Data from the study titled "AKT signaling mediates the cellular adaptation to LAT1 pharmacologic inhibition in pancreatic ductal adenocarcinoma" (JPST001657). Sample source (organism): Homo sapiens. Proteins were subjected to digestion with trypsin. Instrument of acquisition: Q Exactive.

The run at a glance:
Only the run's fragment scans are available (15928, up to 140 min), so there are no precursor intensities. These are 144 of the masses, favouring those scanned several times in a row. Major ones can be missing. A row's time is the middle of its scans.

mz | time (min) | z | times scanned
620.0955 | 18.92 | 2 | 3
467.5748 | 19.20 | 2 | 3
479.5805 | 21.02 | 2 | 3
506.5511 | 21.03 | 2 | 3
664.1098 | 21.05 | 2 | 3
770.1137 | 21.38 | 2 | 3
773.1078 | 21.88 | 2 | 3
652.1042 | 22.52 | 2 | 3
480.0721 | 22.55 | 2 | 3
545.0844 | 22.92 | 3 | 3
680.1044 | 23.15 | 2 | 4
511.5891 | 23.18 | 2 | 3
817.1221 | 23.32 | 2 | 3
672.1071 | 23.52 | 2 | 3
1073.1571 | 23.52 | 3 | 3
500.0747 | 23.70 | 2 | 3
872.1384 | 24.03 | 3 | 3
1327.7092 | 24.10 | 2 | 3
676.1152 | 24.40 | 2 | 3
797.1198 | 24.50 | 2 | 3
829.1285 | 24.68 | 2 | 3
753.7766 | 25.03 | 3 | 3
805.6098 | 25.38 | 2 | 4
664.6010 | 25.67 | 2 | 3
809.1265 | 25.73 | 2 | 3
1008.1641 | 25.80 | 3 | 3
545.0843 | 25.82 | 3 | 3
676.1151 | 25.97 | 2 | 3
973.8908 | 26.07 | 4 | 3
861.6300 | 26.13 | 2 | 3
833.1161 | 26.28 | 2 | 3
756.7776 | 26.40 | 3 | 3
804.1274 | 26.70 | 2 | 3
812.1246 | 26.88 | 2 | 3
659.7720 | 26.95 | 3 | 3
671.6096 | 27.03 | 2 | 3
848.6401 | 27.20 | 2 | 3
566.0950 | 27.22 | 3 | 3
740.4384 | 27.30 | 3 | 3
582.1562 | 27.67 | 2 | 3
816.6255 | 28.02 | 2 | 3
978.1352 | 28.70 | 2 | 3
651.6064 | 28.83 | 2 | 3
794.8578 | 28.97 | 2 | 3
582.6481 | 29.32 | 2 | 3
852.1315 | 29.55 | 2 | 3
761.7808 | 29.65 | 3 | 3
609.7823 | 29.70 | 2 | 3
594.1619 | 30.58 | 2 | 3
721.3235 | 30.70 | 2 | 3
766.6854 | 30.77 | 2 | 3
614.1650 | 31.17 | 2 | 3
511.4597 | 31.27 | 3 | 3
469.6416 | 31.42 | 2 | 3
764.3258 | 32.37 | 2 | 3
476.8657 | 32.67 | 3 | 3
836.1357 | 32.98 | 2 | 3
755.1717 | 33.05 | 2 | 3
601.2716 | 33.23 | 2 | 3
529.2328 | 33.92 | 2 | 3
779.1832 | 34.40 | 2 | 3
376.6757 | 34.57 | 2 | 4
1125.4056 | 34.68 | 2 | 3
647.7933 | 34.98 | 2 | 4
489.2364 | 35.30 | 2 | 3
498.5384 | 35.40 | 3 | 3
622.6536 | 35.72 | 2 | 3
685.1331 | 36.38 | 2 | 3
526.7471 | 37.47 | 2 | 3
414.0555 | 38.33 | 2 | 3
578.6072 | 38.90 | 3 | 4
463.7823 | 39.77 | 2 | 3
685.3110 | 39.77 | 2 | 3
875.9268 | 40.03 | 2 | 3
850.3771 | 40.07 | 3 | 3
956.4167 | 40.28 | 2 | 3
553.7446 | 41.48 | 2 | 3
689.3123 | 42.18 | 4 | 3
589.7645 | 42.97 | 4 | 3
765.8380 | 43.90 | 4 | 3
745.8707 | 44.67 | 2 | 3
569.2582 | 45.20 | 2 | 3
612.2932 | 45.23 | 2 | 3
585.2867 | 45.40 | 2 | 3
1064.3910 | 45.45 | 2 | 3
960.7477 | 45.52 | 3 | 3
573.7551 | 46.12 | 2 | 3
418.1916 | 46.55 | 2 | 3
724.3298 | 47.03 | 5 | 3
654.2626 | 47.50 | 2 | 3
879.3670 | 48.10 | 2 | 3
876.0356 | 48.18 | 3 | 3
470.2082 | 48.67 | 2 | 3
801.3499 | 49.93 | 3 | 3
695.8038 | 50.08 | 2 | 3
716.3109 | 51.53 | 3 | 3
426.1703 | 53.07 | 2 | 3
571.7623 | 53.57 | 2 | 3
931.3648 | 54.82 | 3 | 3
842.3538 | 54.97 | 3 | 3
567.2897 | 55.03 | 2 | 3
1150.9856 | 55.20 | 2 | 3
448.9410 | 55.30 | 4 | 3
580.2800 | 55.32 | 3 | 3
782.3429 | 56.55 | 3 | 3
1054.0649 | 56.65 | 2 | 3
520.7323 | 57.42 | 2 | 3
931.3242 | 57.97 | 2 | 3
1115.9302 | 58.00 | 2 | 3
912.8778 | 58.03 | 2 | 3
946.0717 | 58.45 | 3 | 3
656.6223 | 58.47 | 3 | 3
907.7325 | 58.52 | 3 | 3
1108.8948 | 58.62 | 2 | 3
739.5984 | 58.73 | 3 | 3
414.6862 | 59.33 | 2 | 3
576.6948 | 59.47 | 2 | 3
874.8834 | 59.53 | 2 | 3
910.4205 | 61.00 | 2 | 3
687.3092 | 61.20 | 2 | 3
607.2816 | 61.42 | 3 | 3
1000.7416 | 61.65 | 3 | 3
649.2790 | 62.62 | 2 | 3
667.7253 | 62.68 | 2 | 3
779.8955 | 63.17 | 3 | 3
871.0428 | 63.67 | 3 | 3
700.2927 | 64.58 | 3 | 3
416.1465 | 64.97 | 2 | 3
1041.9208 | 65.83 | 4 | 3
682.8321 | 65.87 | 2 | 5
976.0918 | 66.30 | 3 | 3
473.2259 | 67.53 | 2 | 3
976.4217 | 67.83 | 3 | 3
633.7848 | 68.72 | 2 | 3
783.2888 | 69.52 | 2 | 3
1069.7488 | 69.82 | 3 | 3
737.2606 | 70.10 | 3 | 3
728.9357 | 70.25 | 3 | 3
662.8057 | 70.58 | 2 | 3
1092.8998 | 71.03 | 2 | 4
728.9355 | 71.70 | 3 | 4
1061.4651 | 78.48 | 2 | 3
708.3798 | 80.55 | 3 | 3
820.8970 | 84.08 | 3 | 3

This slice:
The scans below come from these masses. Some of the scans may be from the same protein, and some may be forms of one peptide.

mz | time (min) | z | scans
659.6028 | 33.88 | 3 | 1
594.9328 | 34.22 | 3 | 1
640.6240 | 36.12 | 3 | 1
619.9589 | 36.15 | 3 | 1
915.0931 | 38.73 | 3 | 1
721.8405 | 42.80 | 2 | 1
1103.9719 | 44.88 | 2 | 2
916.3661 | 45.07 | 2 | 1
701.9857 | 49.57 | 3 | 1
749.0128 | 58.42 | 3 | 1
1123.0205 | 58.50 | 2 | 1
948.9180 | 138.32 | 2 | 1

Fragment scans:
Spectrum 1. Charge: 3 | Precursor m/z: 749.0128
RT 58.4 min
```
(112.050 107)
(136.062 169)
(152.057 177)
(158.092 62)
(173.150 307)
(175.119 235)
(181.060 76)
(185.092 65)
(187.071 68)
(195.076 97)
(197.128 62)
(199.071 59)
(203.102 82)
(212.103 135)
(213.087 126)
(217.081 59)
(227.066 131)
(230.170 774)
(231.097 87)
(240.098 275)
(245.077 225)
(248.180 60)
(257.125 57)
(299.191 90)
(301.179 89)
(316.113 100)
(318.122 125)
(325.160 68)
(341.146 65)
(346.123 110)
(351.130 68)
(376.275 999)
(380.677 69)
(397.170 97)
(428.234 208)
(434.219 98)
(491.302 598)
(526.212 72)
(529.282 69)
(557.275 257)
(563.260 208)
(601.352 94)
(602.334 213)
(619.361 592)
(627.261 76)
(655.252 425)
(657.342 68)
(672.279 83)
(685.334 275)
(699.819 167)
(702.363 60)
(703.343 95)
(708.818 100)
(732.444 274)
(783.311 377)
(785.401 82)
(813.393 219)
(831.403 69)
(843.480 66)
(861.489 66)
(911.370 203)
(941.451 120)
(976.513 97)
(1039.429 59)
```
Leading candidate: [+229.1629]-S[+79.9663]EEQQQTEDELQDK[+229.1629] - confident, 99%
Protein: Beta-casein (CSN2, P02666, Bos taurus), a common contaminant
Fragment assignments:
```
(112.050 107) (n/a)
(136.062 169) (n/a)
(152.057 177) (n/a)
(158.092 62) (n/a)
(173.150 307) (n/a)
(175.119 235) (n/a)
(181.060 76) (n/a)
(185.092 65) (n/a)
(187.071 68) (n/a)
(195.076 97) (n/a)
(197.128 62) (n/a)
(199.071 59) (n/a)
(203.102 82) (internal TE-CO)
(212.103 135) (n/a)
(213.087 126) (internal TE-H2O)
(217.081 59) (internal ED-CO)
(227.066 131) (internal ED-H2O)
(230.170 774) (tag ion)
(231.097 87) (internal TE)
(240.098 275) (n/a)
(245.077 225) (internal ED)
(248.180 60) (n/a)
(257.125 57) (internal QQ)
(299.191 90) (n/a)
(301.179 89) (y3-H2O++)
(316.113 100) (n/a)
(318.122 125) (n/a)
(325.160 68) (n/a)
(341.146 65) (n/a)
(346.123 110) (internal TED)
(351.130 68) (n/a)
(376.275 999) (y1)
(380.677 69) (n/a)
(397.170 97) (b1)
(428.234 208) (b2-H3PO4)
(434.219 98) (n/a)
(491.302 598) (y2)
(526.212 72) (b2)
(529.282 69) (n/a)
(557.275 257) (b3-H3PO4)
(563.260 208) (n/a)
(601.352 94) (y3-H2O)
(602.334 213) (y3-NH3)
(619.361 592) (y3)
(627.261 76) (a3)
(655.252 425) (b3)
(657.342 68) (n/a)
(672.279 83) (n/a)
(685.334 275) (b4-H3PO4)
(699.819 167) (n/a)
(702.363 60) (n/a)
(703.343 95) (n/a)
(708.818 100) (n/a)
(732.444 274) (y4)
(783.311 377) (b4)
(785.401 82) (n/a)
(813.393 219) (b5-H3PO4)
(831.403 69) (n/a)
(843.480 66) (y5-H2O)
(861.489 66) (y5)
(911.370 203) (b5)
(941.451 120) (b6-H3PO4)
(976.513 97) (y6)
(1039.429 59) (b6)
```

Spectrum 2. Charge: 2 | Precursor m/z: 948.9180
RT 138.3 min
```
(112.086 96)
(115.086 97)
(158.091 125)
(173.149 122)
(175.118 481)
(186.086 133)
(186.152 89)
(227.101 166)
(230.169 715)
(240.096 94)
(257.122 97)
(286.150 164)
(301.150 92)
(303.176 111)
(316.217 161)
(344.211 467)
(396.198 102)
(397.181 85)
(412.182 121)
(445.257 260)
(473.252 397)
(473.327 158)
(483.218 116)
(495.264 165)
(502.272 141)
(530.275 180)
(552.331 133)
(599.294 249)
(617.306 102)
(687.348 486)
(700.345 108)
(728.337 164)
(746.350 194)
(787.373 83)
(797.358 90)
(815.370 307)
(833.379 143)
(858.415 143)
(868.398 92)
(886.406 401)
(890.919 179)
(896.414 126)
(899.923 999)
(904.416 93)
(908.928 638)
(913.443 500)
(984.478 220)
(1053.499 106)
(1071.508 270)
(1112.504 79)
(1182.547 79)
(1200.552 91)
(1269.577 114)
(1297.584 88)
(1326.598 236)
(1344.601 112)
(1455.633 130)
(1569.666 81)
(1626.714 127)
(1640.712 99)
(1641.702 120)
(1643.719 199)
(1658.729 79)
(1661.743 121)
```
Leading candidate: [+229.1629]-NEGSES[+79.9663]APEGQAQQR - likely, 80%; or [+229.1629]-NEGS[+79.9663]ESAPEGQAQQR - unlikely, 20%
Positional isomers that this scan does not fully resolve.
Protein: Y-box-binding protein 1 (YBX1, P67809)
Fragment assignments, assuming the first:
```
(112.086 96) (imm. R-NH3)
(115.086 97) (n/a)
(158.091 125) (y1-NH3)
(173.149 122) (n/a)
(175.118 481) (y1)
(186.086 133) (internal GQ)
(186.152 89) (n/a)
(227.101 166) (internal PE)
(230.169 715) (tag ion)
(240.096 94) (n/a)
(257.122 97) (internal QQ)
(286.150 164) (y2-NH3)
(301.150 92) (n/a)
(303.176 111) (y2)
(316.217 161) (a1)
(344.211 467) (b1)
(396.198 102) (n/a)
(397.181 85) (n/a)
(412.182 121) (internal PEGQ)
(445.257 260) (a2)
(473.252 397) (b2)
(473.327 158) (n/a)
(483.218 116) (internal PEGQA)
(495.264 165) (n/a)
(502.272 141) (y4)
(530.275 180) (b3)
(552.331 133) (n/a)
(599.294 249) (b4-H2O)
(617.306 102) (b4)
(687.348 486) (y6)
(700.345 108) (n/a)
(728.337 164) (b5-H2O)
(746.350 194) (b5)
(787.373 83) (n/a)
(797.358 90) (n/a)
(815.370 307) (b6-H3PO4)
(833.379 143) (n/a)
(858.415 143) (n/a)
(868.398 92) (n/a)
(886.406 401) (b7-H3PO4)
(890.919 179) (n/a)
(896.414 126) (y8-NH3)
(899.923 999) (p-H3PO4++)
(904.416 93) (n/a)
(908.928 638) (n/a)
(913.443 500) (y8)
(984.478 220) (y9)
(1053.499 106) (y10-H3PO4)
(1071.508 270) (n/a)
(1112.504 79) (b9-H3PO4)
(1182.547 79) (y11-H3PO4)
(1200.552 91) (n/a)
(1269.577 114) (y12-H3PO4)
(1297.584 88) (b11-H3PO4)
(1326.598 236) (y13-H3PO4)
(1344.601 112) (n/a)
(1455.633 130) (y14-H3PO4)
(1569.666 81) (n/a)
(1626.714 127) (n/a)
(1640.712 99) (n/a)
(1641.702 120) (n/a)
(1643.719 199) (n/a)
(1658.729 79) (n/a)
(1661.743 121) (n/a)
```

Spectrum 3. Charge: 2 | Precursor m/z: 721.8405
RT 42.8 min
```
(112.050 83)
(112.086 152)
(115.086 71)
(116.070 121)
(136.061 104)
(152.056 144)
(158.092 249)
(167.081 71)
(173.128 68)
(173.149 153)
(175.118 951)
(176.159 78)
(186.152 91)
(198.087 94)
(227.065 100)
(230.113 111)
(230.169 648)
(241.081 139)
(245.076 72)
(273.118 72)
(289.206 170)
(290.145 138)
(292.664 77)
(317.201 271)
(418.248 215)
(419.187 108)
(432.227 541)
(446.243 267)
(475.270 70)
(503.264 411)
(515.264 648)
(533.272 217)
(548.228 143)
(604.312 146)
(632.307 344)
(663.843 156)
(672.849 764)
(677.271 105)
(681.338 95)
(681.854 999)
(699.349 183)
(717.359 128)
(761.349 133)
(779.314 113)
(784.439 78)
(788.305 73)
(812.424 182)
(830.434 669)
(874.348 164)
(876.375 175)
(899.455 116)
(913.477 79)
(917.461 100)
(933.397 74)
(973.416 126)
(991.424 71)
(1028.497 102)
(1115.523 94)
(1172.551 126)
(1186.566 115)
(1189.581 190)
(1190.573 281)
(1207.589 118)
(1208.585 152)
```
Leading candidate: [+229.1629]-SES[+79.9663]PSLTQER - confident, 98%
Protein: Fanconi anemia group D2 protein (FANCD2, Q9BXW9)
Fragment assignments:
```
(112.050 83) (n/a)
(112.086 152) (imm. R-NH3)
(115.086 71) (n/a)
(116.070 121) (n/a)
(136.061 104) (n/a)
(152.056 144) (n/a)
(158.092 249) (y1-NH3)
(167.081 71) (n/a)
(173.128 68) (n/a)
(173.149 153) (n/a)
(175.118 951) (y1)
(176.159 78) (n/a)
(186.152 91) (n/a)
(198.087 94) (n/a)
(227.065 100) (n/a)
(230.113 111) (internal TQ)
(230.169 648) (tag ion)
(241.081 139) (n/a)
(245.076 72) (n/a)
(273.118 72) (n/a)
(289.206 170) (a1)
(290.145 138) (n/a)
(292.664 77) (n/a)
(317.201 271) (b1)
(418.248 215) (a2)
(419.187 108) (n/a)
(432.227 541) (n/a)
(446.243 267) (b2)
(475.270 70) (n/a)
(503.264 411) (n/a)
(515.264 648) (b3-H3PO4)
(533.272 217) (n/a)
(548.228 143) (n/a)
(604.312 146) (n/a)
(632.307 344) (n/a)
(663.843 156) (n/a)
(672.849 764) (p-H3PO4++)
(677.271 105) (n/a)
(681.338 95) (n/a)
(681.854 999) (n/a)
(699.349 183) (b5-H3PO4)
(717.359 128) (n/a)
(761.349 133) (n/a)
(779.314 113) (b5-H2O)
(784.439 78) (n/a)
(788.305 73) (n/a)
(812.424 182) (n/a)
(830.434 669) (y7)
(874.348 164) (n/a)
(876.375 175) (n/a)
(899.455 116) (y8-H3PO4)
(913.477 79) (b7-H3PO4)
(917.461 100) (n/a)
(933.397 74) (n/a)
(973.416 126) (n/a)
(991.424 71) (n/a)
(1028.497 102) (y9-H3PO4)
(1115.523 94) (n/a)
(1172.551 126) (n/a)
(1186.566 115) (n/a)
(1189.581 190) (n/a)
(1190.573 281) (n/a)
(1207.589 118) (n/a)
(1208.585 152) (n/a)
```

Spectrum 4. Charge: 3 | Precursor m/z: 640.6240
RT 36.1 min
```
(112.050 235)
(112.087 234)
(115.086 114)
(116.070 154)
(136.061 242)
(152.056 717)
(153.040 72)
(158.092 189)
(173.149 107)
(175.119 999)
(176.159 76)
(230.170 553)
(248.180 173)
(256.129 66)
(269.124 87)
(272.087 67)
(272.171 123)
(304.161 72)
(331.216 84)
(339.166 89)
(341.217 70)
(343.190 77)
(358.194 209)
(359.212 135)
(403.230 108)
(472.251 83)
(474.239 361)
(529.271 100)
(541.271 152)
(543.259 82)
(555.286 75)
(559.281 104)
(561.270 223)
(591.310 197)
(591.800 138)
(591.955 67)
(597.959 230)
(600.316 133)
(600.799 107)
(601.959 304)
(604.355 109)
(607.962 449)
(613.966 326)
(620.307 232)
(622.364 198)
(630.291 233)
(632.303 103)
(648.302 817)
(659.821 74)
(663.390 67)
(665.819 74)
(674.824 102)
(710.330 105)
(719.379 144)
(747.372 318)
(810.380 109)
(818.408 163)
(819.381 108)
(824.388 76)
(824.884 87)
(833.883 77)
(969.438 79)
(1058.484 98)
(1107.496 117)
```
Leading candidate: [+229.1629]-EDSSVASSDRSS[+79.9663]VER - probable, 85%; or [+229.1629]-EDSSVASSDRS[+79.9663]SVER - unlikely, 15%
Positional isomers that this scan does not fully resolve.
Protein: Transcription regulator protein BACH1 (BACH1, O14867)
Fragment assignments, assuming the first:
```
(112.050 235) (n/a)
(112.087 234) (imm. R-NH3)
(115.086 114) (n/a)
(116.070 154) (n/a)
(136.061 242) (n/a)
(152.056 717) (n/a)
(153.040 72) (n/a)
(158.092 189) (y1-NH3)
(173.149 107) (n/a)
(175.119 999) (y1)
(176.159 76) (n/a)
(230.170 553) (tag ion)
(248.180 173) (n/a)
(256.129 66) (n/a)
(269.124 87) (n/a)
(272.087 67) (n/a)
(272.171 123) (n/a)
(304.161 72) (y2)
(331.216 84) (a1)
(339.166 89) (n/a)
(341.217 70) (n/a)
(343.190 77) (n/a)
(358.194 209) (y6-H3PO4++)
(359.212 135) (b1)
(403.230 108) (y3)
(472.251 83) (y4-H3PO4)
(474.239 361) (b2)
(529.271 100) (n/a)
(541.271 152) (n/a)
(543.259 82) (b3-H2O)
(555.286 75) (n/a)
(559.281 104) (y5-H3PO4)
(561.270 223) (b3)
(591.310 197) (n/a)
(591.800 138) (n/a)
(591.955 67) (n/a)
(597.959 230) (n/a)
(600.316 133) (n/a)
(600.799 107) (n/a)
(601.959 304) (n/a)
(604.355 109) (n/a)
(607.962 449) (p-H3PO4+++)
(613.966 326) (n/a)
(620.307 232) (a4)
(622.364 198) (n/a)
(630.291 233) (b4-H2O)
(632.303 103) (b10++)
(648.302 817) (b4)
(659.821 74) (n/a)
(663.390 67) (n/a)
(665.819 74) (n/a)
(674.824 102) (y13-H3PO4++)
(710.330 105) (b12-H3PO4++)
(719.379 144) (a5)
(747.372 318) (b5)
(810.380 109) (n/a)
(818.408 163) (b6)
(819.381 108) (n/a)
(824.388 76) (b14-H3PO4++)
(824.884 87) (b14-H3PO4++ isotope)
(833.883 77) (n/a)
(969.438 79) (n/a)
(1058.484 98) (n/a)
(1107.496 117) (b9)
```

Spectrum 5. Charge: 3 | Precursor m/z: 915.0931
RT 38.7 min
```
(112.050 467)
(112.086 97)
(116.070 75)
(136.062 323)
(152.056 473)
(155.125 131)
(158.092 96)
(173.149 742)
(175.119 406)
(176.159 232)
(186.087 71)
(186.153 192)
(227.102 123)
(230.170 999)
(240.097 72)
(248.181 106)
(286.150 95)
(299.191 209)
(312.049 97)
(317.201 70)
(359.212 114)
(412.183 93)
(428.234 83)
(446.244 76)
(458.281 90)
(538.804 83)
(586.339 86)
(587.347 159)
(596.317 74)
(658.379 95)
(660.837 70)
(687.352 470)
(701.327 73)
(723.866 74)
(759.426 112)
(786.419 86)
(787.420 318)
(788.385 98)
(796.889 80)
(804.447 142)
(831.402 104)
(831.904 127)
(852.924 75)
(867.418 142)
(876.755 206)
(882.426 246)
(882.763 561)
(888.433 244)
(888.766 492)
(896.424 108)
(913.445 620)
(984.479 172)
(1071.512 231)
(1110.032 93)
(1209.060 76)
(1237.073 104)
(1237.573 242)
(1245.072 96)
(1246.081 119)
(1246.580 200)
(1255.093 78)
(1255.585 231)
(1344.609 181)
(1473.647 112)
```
Leading candidate: [+229.1629]-SES[+79.9663]GEK[+229.1629]NEGSESAPEGQAQQR - confident, 98%
Protein: Y-box-binding protein 1 (YBX1, P67809)
Fragment assignments:
```
(112.050 467) (n/a)
(112.086 97) (imm. R-NH3)
(116.070 75) (n/a)
(136.062 323) (n/a)
(152.056 473) (n/a)
(155.125 131) (n/a)
(158.092 96) (y1-NH3)
(173.149 742) (n/a)
(175.119 406) (y1)
(176.159 232) (n/a)
(186.087 71) (n/a)
(186.153 192) (n/a)
(227.102 123) (n/a)
(230.170 999) (tag ion)
(240.097 72) (n/a)
(248.181 106) (n/a)
(286.150 95) (y2-NH3)
(299.191 209) (n/a)
(312.049 97) (n/a)
(317.201 70) (b1)
(359.212 114) (n/a)
(412.183 93) (internal PEGQ)
(428.234 83) (b2-H2O)
(446.244 76) (b2)
(458.281 90) (n/a)
(538.804 83) (n/a)
(586.339 86) (n/a)
(587.347 159) (n/a)
(596.317 74) (n/a)
(658.379 95) (n/a)
(660.837 70) (n/a)
(687.352 470) (y6)
(701.327 73) (b5-H3PO4)
(723.866 74) (n/a)
(759.426 112) (n/a)
(786.419 86) (n/a)
(787.420 318) (n/a)
(788.385 98) (n/a)
(796.889 80) (n/a)
(804.447 142) (n/a)
(831.402 104) (b12-H3PO4++)
(831.904 127) (b12-H3PO4++ isotope)
(852.924 75) (n/a)
(867.418 142) (n/a)
(876.755 206) (n/a)
(882.426 246) (p-H3PO4+++)
(882.763 561) (p-H3PO4+++ isotope)
(888.433 244) (n/a)
(888.766 492) (n/a)
(896.424 108) (y8-NH3)
(913.445 620) (y8)
(984.479 172) (y9)
(1071.512 231) (y10)
(1110.032 93) (n/a)
(1209.060 76) (n/a)
(1237.073 104) (n/a)
(1237.573 242) (n/a)
(1245.072 96) (n/a)
(1246.081 119) (n/a)
(1246.580 200) (n/a)
(1255.093 78) (n/a)
(1255.585 231) (n/a)
(1344.609 181) (y13)
(1473.647 112) (y14)
```

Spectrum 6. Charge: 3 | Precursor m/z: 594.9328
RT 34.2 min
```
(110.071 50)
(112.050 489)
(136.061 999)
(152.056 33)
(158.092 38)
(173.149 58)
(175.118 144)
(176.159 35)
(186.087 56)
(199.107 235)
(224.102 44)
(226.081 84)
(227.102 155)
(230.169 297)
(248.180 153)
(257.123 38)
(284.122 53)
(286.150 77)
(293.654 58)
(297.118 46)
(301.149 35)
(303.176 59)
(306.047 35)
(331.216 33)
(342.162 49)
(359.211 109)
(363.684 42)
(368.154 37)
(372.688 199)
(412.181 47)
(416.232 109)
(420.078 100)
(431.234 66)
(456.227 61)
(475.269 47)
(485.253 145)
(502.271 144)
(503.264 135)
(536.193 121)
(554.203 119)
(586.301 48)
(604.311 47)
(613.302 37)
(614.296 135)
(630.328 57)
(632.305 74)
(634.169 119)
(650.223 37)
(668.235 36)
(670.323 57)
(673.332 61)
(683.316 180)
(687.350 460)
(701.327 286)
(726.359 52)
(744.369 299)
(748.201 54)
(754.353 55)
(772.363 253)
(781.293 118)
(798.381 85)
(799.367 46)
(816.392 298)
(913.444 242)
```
Against scan 5, this peptide measures about 960.48 Da lighter. Recurring here: scan 5's y1, y6 and y8.
Leading candidate: [+229.1629]-EGSES[+79.9663]APEGQAQQR - probable, 95%
Protein: Y-box-binding protein 1 (YBX1, P67809)
Fragment assignments:
```
(110.071 50) (n/a)
(112.050 489) (n/a)
(136.061 999) (n/a)
(152.056 33) (n/a)
(158.092 38) (y1-NH3)
(173.149 58) (n/a)
(175.118 144) (y1)
(176.159 35) (n/a)
(186.087 56) (internal GQ)
(199.107 235) (internal PE-CO)
(224.102 44) (n/a)
(226.081 84) (n/a)
(227.102 155) (internal PE)
(230.169 297) (tag ion)
(248.180 153) (n/a)
(257.123 38) (internal QQ)
(284.122 53) (internal PEG)
(286.150 77) (y2-NH3)
(293.654 58) (n/a)
(297.118 46) (n/a)
(301.149 35) (n/a)
(303.176 59) (y2)
(306.047 35) (n/a)
(331.216 33) (a1)
(342.162 49) (n/a)
(359.211 109) (b1)
(363.684 42) (n/a)
(368.154 37) (n/a)
(372.688 199) (n/a)
(412.181 47) (internal PEGQ)
(416.232 109) (b2)
(420.078 100) (n/a)
(431.234 66) (y3)
(456.227 61) (n/a)
(475.269 47) (a3)
(485.253 145) (b3-H2O)
(502.271 144) (y4)
(503.264 135) (b3)
(536.193 121) (n/a)
(554.203 119) (n/a)
(586.301 48) (n/a)
(604.311 47) (a4)
(613.302 37) (y5-NH3)
(614.296 135) (b4-H2O)
(630.328 57) (y5)
(632.305 74) (b4)
(634.169 119) (n/a)
(650.223 37) (n/a)
(668.235 36) (n/a)
(670.323 57) (y6-NH3)
(673.332 61) (n/a)
(683.316 180) (n/a)
(687.350 460) (y6)
(701.327 286) (b5-H3PO4)
(726.359 52) (n/a)
(744.369 299) (n/a)
(748.201 54) (n/a)
(754.353 55) (n/a)
(772.363 253) (b6-H3PO4)
(781.293 118) (b5-H2O)
(798.381 85) (y7-H2O)
(799.367 46) (y7-NH3)
(816.392 298) (y7)
(913.444 242) (y8)
```

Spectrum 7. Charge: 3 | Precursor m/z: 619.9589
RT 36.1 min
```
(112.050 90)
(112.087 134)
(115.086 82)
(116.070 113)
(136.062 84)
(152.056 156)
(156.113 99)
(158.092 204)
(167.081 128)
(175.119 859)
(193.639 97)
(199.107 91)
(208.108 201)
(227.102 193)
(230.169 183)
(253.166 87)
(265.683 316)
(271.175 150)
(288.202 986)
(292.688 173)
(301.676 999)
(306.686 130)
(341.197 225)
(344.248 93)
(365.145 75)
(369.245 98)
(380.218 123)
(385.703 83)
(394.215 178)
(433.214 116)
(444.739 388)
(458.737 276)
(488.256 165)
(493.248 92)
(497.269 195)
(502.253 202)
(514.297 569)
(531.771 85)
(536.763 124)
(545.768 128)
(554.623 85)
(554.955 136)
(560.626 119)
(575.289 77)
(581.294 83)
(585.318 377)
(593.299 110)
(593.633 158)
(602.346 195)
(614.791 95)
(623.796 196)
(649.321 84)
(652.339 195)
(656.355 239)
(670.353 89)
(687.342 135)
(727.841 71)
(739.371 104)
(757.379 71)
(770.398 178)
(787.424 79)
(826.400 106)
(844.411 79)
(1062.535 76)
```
Leading candidate: [+229.1629]-RTDANESSSS[+79.9663]PEIR - probable, 85%; or [+229.1629]-RTDANESSS[+79.9663]SPEIR - unlikely, 5%
Positional isomers that this scan does not fully resolve.
Protein: Lethal(3)malignant brain tumor-like protein 3 (L3MBTL3, Q96JM7)
Fragment assignments, assuming the first:
```
(112.050 90) (n/a)
(112.087 134) (imm. R-NH3)
(115.086 82) (n/a)
(116.070 113) (n/a)
(136.062 84) (n/a)
(152.056 156) (n/a)
(156.113 99) (n/a)
(158.092 204) (y1-NH3)
(167.081 128) (n/a)
(175.119 859) (y1)
(193.639 97) (b1++)
(199.107 91) (internal PE-CO)
(208.108 201) (n/a)
(227.102 193) (internal PE)
(230.169 183) (tag ion)
(253.166 87) (n/a)
(265.683 316) (n/a)
(271.175 150) (y2-NH3)
(288.202 986) (y2)
(292.688 173) (n/a)
(301.676 999) (b3++)
(306.686 130) (n/a)
(341.197 225) (n/a)
(344.248 93) (n/a)
(365.145 75) (n/a)
(369.245 98) (n/a)
(380.218 123) (n/a)
(385.703 83) (b5-NH3++)
(394.215 178) (b5++)
(433.214 116) (n/a)
(444.739 388) (n/a)
(458.737 276) (b6++)
(488.256 165) (n/a)
(493.248 92) (b7-H2O++)
(497.269 195) (y4-NH3)
(502.253 202) (b7++)
(514.297 569) (y4)
(531.771 85) (n/a)
(536.763 124) (b8-H2O++)
(545.768 128) (b8++)
(554.623 85) (n/a)
(554.955 136) (n/a)
(560.626 119) (n/a)
(575.289 77) (n/a)
(581.294 83) (n/a)
(585.318 377) (b3-NH3)
(593.299 110) (n/a)
(593.633 158) (n/a)
(602.346 195) (b3)
(614.791 95) (n/a)
(623.796 196) (b10-H3PO4++)
(649.321 84) (n/a)
(652.339 195) (n/a)
(656.355 239) (b4-NH3)
(670.353 89) (y6-H3PO4)
(687.342 135) (n/a)
(727.841 71) (n/a)
(739.371 104) (n/a)
(757.379 71) (y7-H3PO4)
(770.398 178) (b5-NH3)
(787.424 79) (b5)
(826.400 106) (n/a)
(844.411 79) (y8-H3PO4)
(1062.535 76) (n/a)
```

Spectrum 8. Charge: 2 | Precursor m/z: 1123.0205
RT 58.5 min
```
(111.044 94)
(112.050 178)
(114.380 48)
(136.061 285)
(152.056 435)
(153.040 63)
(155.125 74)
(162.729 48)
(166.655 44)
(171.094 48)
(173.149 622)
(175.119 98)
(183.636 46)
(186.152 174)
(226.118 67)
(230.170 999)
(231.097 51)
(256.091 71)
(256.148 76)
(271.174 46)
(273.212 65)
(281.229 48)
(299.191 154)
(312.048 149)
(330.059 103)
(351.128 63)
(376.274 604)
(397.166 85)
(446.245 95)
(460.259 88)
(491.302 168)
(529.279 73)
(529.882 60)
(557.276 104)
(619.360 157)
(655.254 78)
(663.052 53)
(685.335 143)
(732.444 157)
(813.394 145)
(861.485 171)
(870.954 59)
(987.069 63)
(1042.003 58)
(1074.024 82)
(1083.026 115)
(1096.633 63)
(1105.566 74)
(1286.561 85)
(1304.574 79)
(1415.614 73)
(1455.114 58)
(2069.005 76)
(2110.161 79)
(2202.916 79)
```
The same neutral mass as scan 1, in a different charge state and at about the same time. The peaks in common include scan 1's b1, b3, y1, y2, y3, y4 and y5.
Leading candidate: [+229.1629]-S[+79.9663]EEQQQTEDELQDK[+229.1629] - confident, 99%
Protein: Beta-casein (CSN2, P02666, Bos taurus), a common contaminant
Fragment assignments:
```
(111.044 94) (n/a)
(112.050 178) (n/a)
(114.380 48) (n/a)
(136.061 285) (n/a)
(152.056 435) (n/a)
(153.040 63) (n/a)
(155.125 74) (n/a)
(162.729 48) (n/a)
(166.655 44) (n/a)
(171.094 48) (n/a)
(173.149 622) (n/a)
(175.119 98) (n/a)
(183.636 46) (n/a)
(186.152 174) (n/a)
(226.118 67) (n/a)
(230.170 999) (tag ion)
(231.097 51) (n/a)
(256.091 71) (n/a)
(256.148 76) (n/a)
(271.174 46) (n/a)
(273.212 65) (n/a)
(281.229 48) (n/a)
(299.191 154) (n/a)
(312.048 149) (n/a)
(330.059 103) (n/a)
(351.128 63) (n/a)
(376.274 604) (y1)
(397.166 85) (b1)
(446.245 95) (n/a)
(460.259 88) (n/a)
(491.302 168) (y2)
(529.279 73) (n/a)
(529.882 60) (n/a)
(557.276 104) (b3-H3PO4)
(619.360 157) (y3)
(655.254 78) (b3)
(663.052 53) (n/a)
(685.335 143) (b4-H3PO4)
(732.444 157) (y4)
(813.394 145) (b5-H3PO4)
(861.485 171) (y5)
(870.954 59) (n/a)
(987.069 63) (n/a)
(1042.003 58) (n/a)
(1074.024 82) (p-H3PO4++)
(1083.026 115) (n/a)
(1096.633 63) (n/a)
(1105.566 74) (y7)
(1286.561 85) (b9-H3PO4)
(1304.574 79) (n/a)
(1415.614 73) (b10-H3PO4)
(1455.114 58) (n/a)
(2069.005 76) (n/a)
(2110.161 79) (n/a)
(2202.916 79) (n/a)
```

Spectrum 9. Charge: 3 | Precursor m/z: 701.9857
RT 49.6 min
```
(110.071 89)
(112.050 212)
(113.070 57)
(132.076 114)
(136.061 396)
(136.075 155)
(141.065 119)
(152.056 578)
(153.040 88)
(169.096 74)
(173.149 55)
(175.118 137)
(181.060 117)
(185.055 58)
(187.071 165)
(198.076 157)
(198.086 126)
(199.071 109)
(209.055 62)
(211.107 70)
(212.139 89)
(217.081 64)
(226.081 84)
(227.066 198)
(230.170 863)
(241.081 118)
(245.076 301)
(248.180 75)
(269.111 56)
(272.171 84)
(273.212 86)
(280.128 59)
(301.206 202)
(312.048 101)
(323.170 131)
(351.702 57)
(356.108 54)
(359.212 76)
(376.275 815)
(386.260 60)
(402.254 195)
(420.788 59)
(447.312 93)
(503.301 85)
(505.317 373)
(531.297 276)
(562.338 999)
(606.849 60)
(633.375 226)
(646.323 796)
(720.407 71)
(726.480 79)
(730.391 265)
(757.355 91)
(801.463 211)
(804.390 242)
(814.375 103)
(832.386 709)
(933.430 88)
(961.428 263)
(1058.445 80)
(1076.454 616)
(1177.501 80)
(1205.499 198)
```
Leading candidate: [+229.1629]-ATEDGEEDEVS[+79.9663]AGEK[+229.1629] - confident, 99%
Protein: Fanconi anemia group D2 protein (FANCD2, Q9BXW9)
Fragment assignments:
```
(110.071 89) (n/a)
(112.050 212) (n/a)
(113.070 57) (n/a)
(132.076 114) (n/a)
(136.061 396) (n/a)
(136.075 155) (n/a)
(141.065 119) (n/a)
(152.056 578) (n/a)
(153.040 88) (n/a)
(169.096 74) (n/a)
(173.149 55) (n/a)
(175.118 137) (n/a)
(181.060 117) (n/a)
(185.055 58) (n/a)
(187.071 165) (internal GE)
(198.076 157) (n/a)
(198.086 126) (n/a)
(199.071 109) (n/a)
(209.055 62) (n/a)
(211.107 70) (n/a)
(212.139 89) (n/a)
(217.081 64) (internal ED-CO)
(226.081 84) (n/a)
(227.066 198) (internal ED-H2O)
(230.170 863) (tag ion)
(241.081 118) (n/a)
(245.076 301) (internal ED)
(248.180 75) (n/a)
(269.111 56) (n/a)
(272.171 84) (n/a)
(273.212 86) (a1)
(280.128 59) (n/a)
(301.206 202) (b1)
(312.048 101) (n/a)
(323.170 131) (n/a)
(351.702 57) (y5-H3PO4++)
(356.108 54) (n/a)
(359.212 76) (n/a)
(376.275 815) (y1)
(386.260 60) (n/a)
(402.254 195) (b2)
(420.788 59) (n/a)
(447.312 93) (n/a)
(503.301 85) (a3)
(505.317 373) (y2)
(531.297 276) (b3)
(562.338 999) (y3)
(606.849 60) (n/a)
(633.375 226) (y4)
(646.323 796) (b4)
(720.407 71) (n/a)
(726.480 79) (n/a)
(730.391 265) (n/a)
(757.355 91) (n/a)
(801.463 211) (y6-H3PO4)
(804.390 242) (a6)
(814.375 103) (b6-H2O)
(832.386 709) (b6)
(933.430 88) (a7)
(961.428 263) (b7)
(1058.445 80) (b8-H2O)
(1076.454 616) (b8)
(1177.501 80) (a9)
(1205.499 198) (b9)
```

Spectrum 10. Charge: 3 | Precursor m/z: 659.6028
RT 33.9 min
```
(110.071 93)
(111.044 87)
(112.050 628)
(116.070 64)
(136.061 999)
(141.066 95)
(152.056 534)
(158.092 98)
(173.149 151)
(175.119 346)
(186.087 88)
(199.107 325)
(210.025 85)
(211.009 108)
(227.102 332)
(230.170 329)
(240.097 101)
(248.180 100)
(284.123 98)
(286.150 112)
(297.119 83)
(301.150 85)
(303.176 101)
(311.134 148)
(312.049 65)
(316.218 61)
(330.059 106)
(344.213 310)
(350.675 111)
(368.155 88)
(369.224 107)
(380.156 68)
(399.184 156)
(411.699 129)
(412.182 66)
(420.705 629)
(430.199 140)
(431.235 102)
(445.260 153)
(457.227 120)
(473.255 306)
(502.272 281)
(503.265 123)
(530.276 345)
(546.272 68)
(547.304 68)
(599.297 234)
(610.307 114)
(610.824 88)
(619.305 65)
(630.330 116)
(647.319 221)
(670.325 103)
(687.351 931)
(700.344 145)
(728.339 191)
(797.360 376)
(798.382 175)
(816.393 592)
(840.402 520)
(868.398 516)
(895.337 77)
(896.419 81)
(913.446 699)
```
Against scan 6, the neutral mass is about 194.01 Da heavier. The peaks in common include that scan's y1, y2, y3, y4, y5, y6, y7 and y8.
Leading candidate: [+229.1629]-NEGS[+79.9663]ES[+79.9663]APEGQAQQR - confident, 99%
Protein: Y-box-binding protein 1 (YBX1, P67809)
Fragment assignments:
```
(110.071 93) (n/a)
(111.044 87) (n/a)
(112.050 628) (n/a)
(116.070 64) (n/a)
(136.061 999) (n/a)
(141.066 95) (n/a)
(152.056 534) (n/a)
(158.092 98) (y1-NH3)
(173.149 151) (n/a)
(175.119 346) (y1)
(186.087 88) (n/a)
(199.107 325) (n/a)
(210.025 85) (n/a)
(211.009 108) (n/a)
(227.102 332) (n/a)
(230.170 329) (tag ion)
(240.097 101) (n/a)
(248.180 100) (n/a)
(284.123 98) (internal PEG)
(286.150 112) (y2-NH3)
(297.119 83) (n/a)
(301.150 85) (n/a)
(303.176 101) (y2)
(311.134 148) (n/a)
(312.049 65) (n/a)
(316.218 61) (a1)
(330.059 106) (n/a)
(344.213 310) (b1)
(350.675 111) (n/a)
(368.155 88) (n/a)
(369.224 107) (n/a)
(380.156 68) (n/a)
(399.184 156) (n/a)
(411.699 129) (n/a)
(412.182 66) (internal PEGQ)
(420.705 629) (n/a)
(430.199 140) (n/a)
(431.235 102) (y3)
(445.260 153) (a2)
(457.227 120) (y8++)
(473.255 306) (b2)
(502.272 281) (y4)
(503.265 123) (n/a)
(530.276 345) (b3)
(546.272 68) (n/a)
(547.304 68) (n/a)
(599.297 234) (b4-H3PO4)
(610.307 114) (n/a)
(610.824 88) (n/a)
(619.305 65) (n/a)
(630.330 116) (y5)
(647.319 221) (n/a)
(670.325 103) (y6-NH3)
(687.351 931) (y6)
(700.344 145) (n/a)
(728.339 191) (b5-H3PO4)
(797.360 376) (n/a)
(798.382 175) (y7-H2O)
(816.393 592) (y7)
(840.402 520) (n/a)
(868.398 516) (n/a)
(895.337 77) (b6-H3PO4)
(896.419 81) (y8-NH3)
(913.446 699) (y8)
```

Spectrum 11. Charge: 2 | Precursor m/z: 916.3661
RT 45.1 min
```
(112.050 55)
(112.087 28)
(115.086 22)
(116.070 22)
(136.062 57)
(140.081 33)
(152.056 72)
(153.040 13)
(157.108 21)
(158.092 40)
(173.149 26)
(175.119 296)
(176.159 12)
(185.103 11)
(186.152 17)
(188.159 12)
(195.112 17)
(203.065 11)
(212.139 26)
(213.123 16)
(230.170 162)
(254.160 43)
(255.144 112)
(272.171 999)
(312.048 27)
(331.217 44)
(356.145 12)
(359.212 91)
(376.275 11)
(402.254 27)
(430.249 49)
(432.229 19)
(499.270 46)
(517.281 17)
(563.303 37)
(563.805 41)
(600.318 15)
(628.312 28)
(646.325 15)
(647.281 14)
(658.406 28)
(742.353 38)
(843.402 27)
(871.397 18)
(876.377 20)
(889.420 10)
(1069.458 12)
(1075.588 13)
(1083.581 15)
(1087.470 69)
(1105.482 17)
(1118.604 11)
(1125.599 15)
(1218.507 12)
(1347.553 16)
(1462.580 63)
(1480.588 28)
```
Leading candidate: [+229.1629]-EASENET[+79.9663]DMEDPR - confident, 98%
Protein: Nesprin-2 (SYNE2, Q8WXH0)
Fragment assignments:
```
(112.050 55) (n/a)
(112.087 28) (imm. R-NH3)
(115.086 22) (n/a)
(116.070 22) (n/a)
(136.062 57) (n/a)
(140.081 33) (n/a)
(152.056 72) (n/a)
(153.040 13) (n/a)
(157.108 21) (y1-H2O)
(158.092 40) (y1-NH3)
(173.149 26) (n/a)
(175.119 296) (y1)
(176.159 12) (n/a)
(185.103 11) (n/a)
(186.152 17) (n/a)
(188.159 12) (n/a)
(195.112 17) (n/a)
(203.065 11) (n/a)
(212.139 26) (n/a)
(213.123 16) (n/a)
(230.170 162) (tag ion)
(254.160 43) (y2-H2O)
(255.144 112) (y2-NH3)
(272.171 999) (y2)
(312.048 27) (n/a)
(331.217 44) (a1)
(356.145 12) (n/a)
(359.212 91) (b1)
(376.275 11) (n/a)
(402.254 27) (a2)
(430.249 49) (b2)
(432.229 19) (n/a)
(499.270 46) (b3-H2O)
(517.281 17) (b3)
(563.303 37) (n/a)
(563.805 41) (n/a)
(600.318 15) (n/a)
(628.312 28) (b4-H2O)
(646.325 15) (b4)
(647.281 14) (y5)
(658.406 28) (n/a)
(742.353 38) (b5-H2O)
(843.402 27) (n/a)
(871.397 18) (b6-H2O)
(876.377 20) (n/a)
(889.420 10) (n/a)
(1069.458 12) (n/a)
(1075.588 13) (n/a)
(1083.581 15) (n/a)
(1087.470 69) (b8-H3PO4)
(1105.482 17) (n/a)
(1118.604 11) (n/a)
(1125.599 15) (n/a)
(1218.507 12) (b9-H3PO4)
(1347.553 16) (b10-H3PO4)
(1462.580 63) (b11-H3PO4)
(1480.588 28) (n/a)
```

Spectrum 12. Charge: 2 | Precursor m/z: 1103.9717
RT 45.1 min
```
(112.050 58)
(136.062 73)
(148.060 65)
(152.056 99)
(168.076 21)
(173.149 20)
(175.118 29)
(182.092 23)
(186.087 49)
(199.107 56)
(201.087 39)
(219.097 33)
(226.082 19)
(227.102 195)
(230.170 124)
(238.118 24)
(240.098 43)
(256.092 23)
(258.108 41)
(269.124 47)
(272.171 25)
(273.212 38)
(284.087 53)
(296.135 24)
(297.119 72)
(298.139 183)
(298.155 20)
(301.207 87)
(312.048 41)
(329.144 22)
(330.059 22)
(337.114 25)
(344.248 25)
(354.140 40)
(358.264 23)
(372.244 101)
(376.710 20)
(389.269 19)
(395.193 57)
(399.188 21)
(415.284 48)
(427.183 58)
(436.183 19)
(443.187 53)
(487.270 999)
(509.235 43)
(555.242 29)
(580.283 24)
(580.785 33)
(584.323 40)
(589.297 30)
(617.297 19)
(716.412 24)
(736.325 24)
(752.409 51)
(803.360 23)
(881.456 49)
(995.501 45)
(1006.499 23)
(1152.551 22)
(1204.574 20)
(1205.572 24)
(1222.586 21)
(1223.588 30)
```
Leading candidate: [+229.1629]-AADPPAENSS[+79.9663]APEAEQGGAE - likely, 65%; or [+229.1629]-AADPPAENS[+79.9663]SAPEAEQGGAE - unlikely, 35%
Positional isomers that this scan does not fully resolve.
Protein: Y-box-binding protein 1 (YBX1, P67809)
Fragment assignments, assuming the first:
```
(112.050 58) (n/a)
(136.062 73) (n/a)
(148.060 65) (y1)
(152.056 99) (n/a)
(168.076 21) (n/a)
(173.149 20) (n/a)
(175.118 29) (n/a)
(182.092 23) (n/a)
(186.087 49) (internal QG)
(199.107 56) (internal PE-CO)
(201.087 39) (y2-H2O)
(219.097 33) (y2)
(226.082 19) (n/a)
(227.102 195) (internal PE)
(230.170 124) (tag ion)
(238.118 24) (n/a)
(240.098 43) (n/a)
(256.092 23) (n/a)
(258.108 41) (y3-H2O)
(269.124 47) (n/a)
(272.171 25) (n/a)
(273.212 38) (a1)
(284.087 53) (n/a)
(296.135 24) (n/a)
(297.119 72) (n/a)
(298.139 183) (internal PAE)
(298.155 20) (n/a)
(301.207 87) (b1)
(312.048 41) (n/a)
(329.144 22) (internal AEQ)
(330.059 22) (n/a)
(337.114 25) (n/a)
(344.248 25) (a2)
(354.140 40) (n/a)
(358.264 23) (n/a)
(372.244 101) (b2)
(376.710 20) (n/a)
(389.269 19) (n/a)
(395.193 57) (internal PPAE)
(399.188 21) (n/a)
(415.284 48) (n/a)
(427.183 58) (internal PEAE)
(436.183 19) (n/a)
(443.187 53) (y5-H2O)
(487.270 999) (b3)
(509.235 43) (internal PPAEN)
(555.242 29) (internal PEAEQ)
(580.283 24) (n/a)
(580.785 33) (n/a)
(584.323 40) (b4)
(589.297 30) (n/a)
(617.297 19) (n/a)
(716.412 24) (n/a)
(736.325 24) (n/a)
(752.409 51) (b6)
(803.360 23) (n/a)
(881.456 49) (b7)
(995.501 45) (b8)
(1006.499 23) (n/a)
(1152.551 22) (n/a)
(1204.574 20) (n/a)
(1205.572 24) (n/a)
(1222.586 21) (b11-H3PO4)
(1223.588 30) (b11-H3PO4 isotope)
```

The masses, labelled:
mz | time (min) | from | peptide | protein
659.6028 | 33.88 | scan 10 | [+229.1629]-NEGS[+79.9663]ES[+79.9663]APEGQAQQR | YBX1
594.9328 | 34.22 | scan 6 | [+229.1629]-EGSES[+79.9663]APEGQAQQR | YBX1
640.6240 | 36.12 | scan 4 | [+229.1629]-EDSSVASSDRSS[+79.9663]VER (site uncertain) | BACH1
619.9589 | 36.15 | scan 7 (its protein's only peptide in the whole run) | [+229.1629]-RTDANESSSS[+79.9663]PEIR (site uncertain) | L3MBTL3 (rests on one peptide)
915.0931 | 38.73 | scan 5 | [+229.1629]-SES[+79.9663]GEK[+229.1629]NEGSESAPEGQAQQR | YBX1
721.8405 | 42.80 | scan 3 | [+229.1629]-SES[+79.9663]PSLTQER | FANCD2
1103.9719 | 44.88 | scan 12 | [+229.1629]-AADPPAENSS[+79.9663]APEAEQGGAE (site uncertain) | YBX1
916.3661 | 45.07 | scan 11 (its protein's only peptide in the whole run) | [+229.1629]-EASENET[+79.9663]DMEDPR | SYNE2 (rests on one peptide)
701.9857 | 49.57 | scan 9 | [+229.1629]-ATEDGEEDEVS[+79.9663]AGEK[+229.1629] | FANCD2
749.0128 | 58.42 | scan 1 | [+229.1629]-S[+79.9663]EEQQQTEDELQDK[+229.1629] | CSN2 of Bos taurus, a contaminant
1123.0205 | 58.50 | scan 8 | [+229.1629]-S[+79.9663]EEQQQTEDELQDK[+229.1629] | CSN2 of Bos taurus, a contaminant
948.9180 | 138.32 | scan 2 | [+229.1629]-NEGSES[+79.9663]APEGQAQQR (site uncertain) | YBX1

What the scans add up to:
- Scans 2, 5, 6, 10 and 12: 4 peptides of Y-box-binding protein 1 (YBX1, P67809). These scans cover residues 165-185 and 305-324 of its 324 residues.
- Scans 3 and 9: 2 peptides of Fanconi anemia group D2 protein (FANCD2, Q9BXW9). These scans cover residues 590-599 and 1425-1439 of its 1451 residues.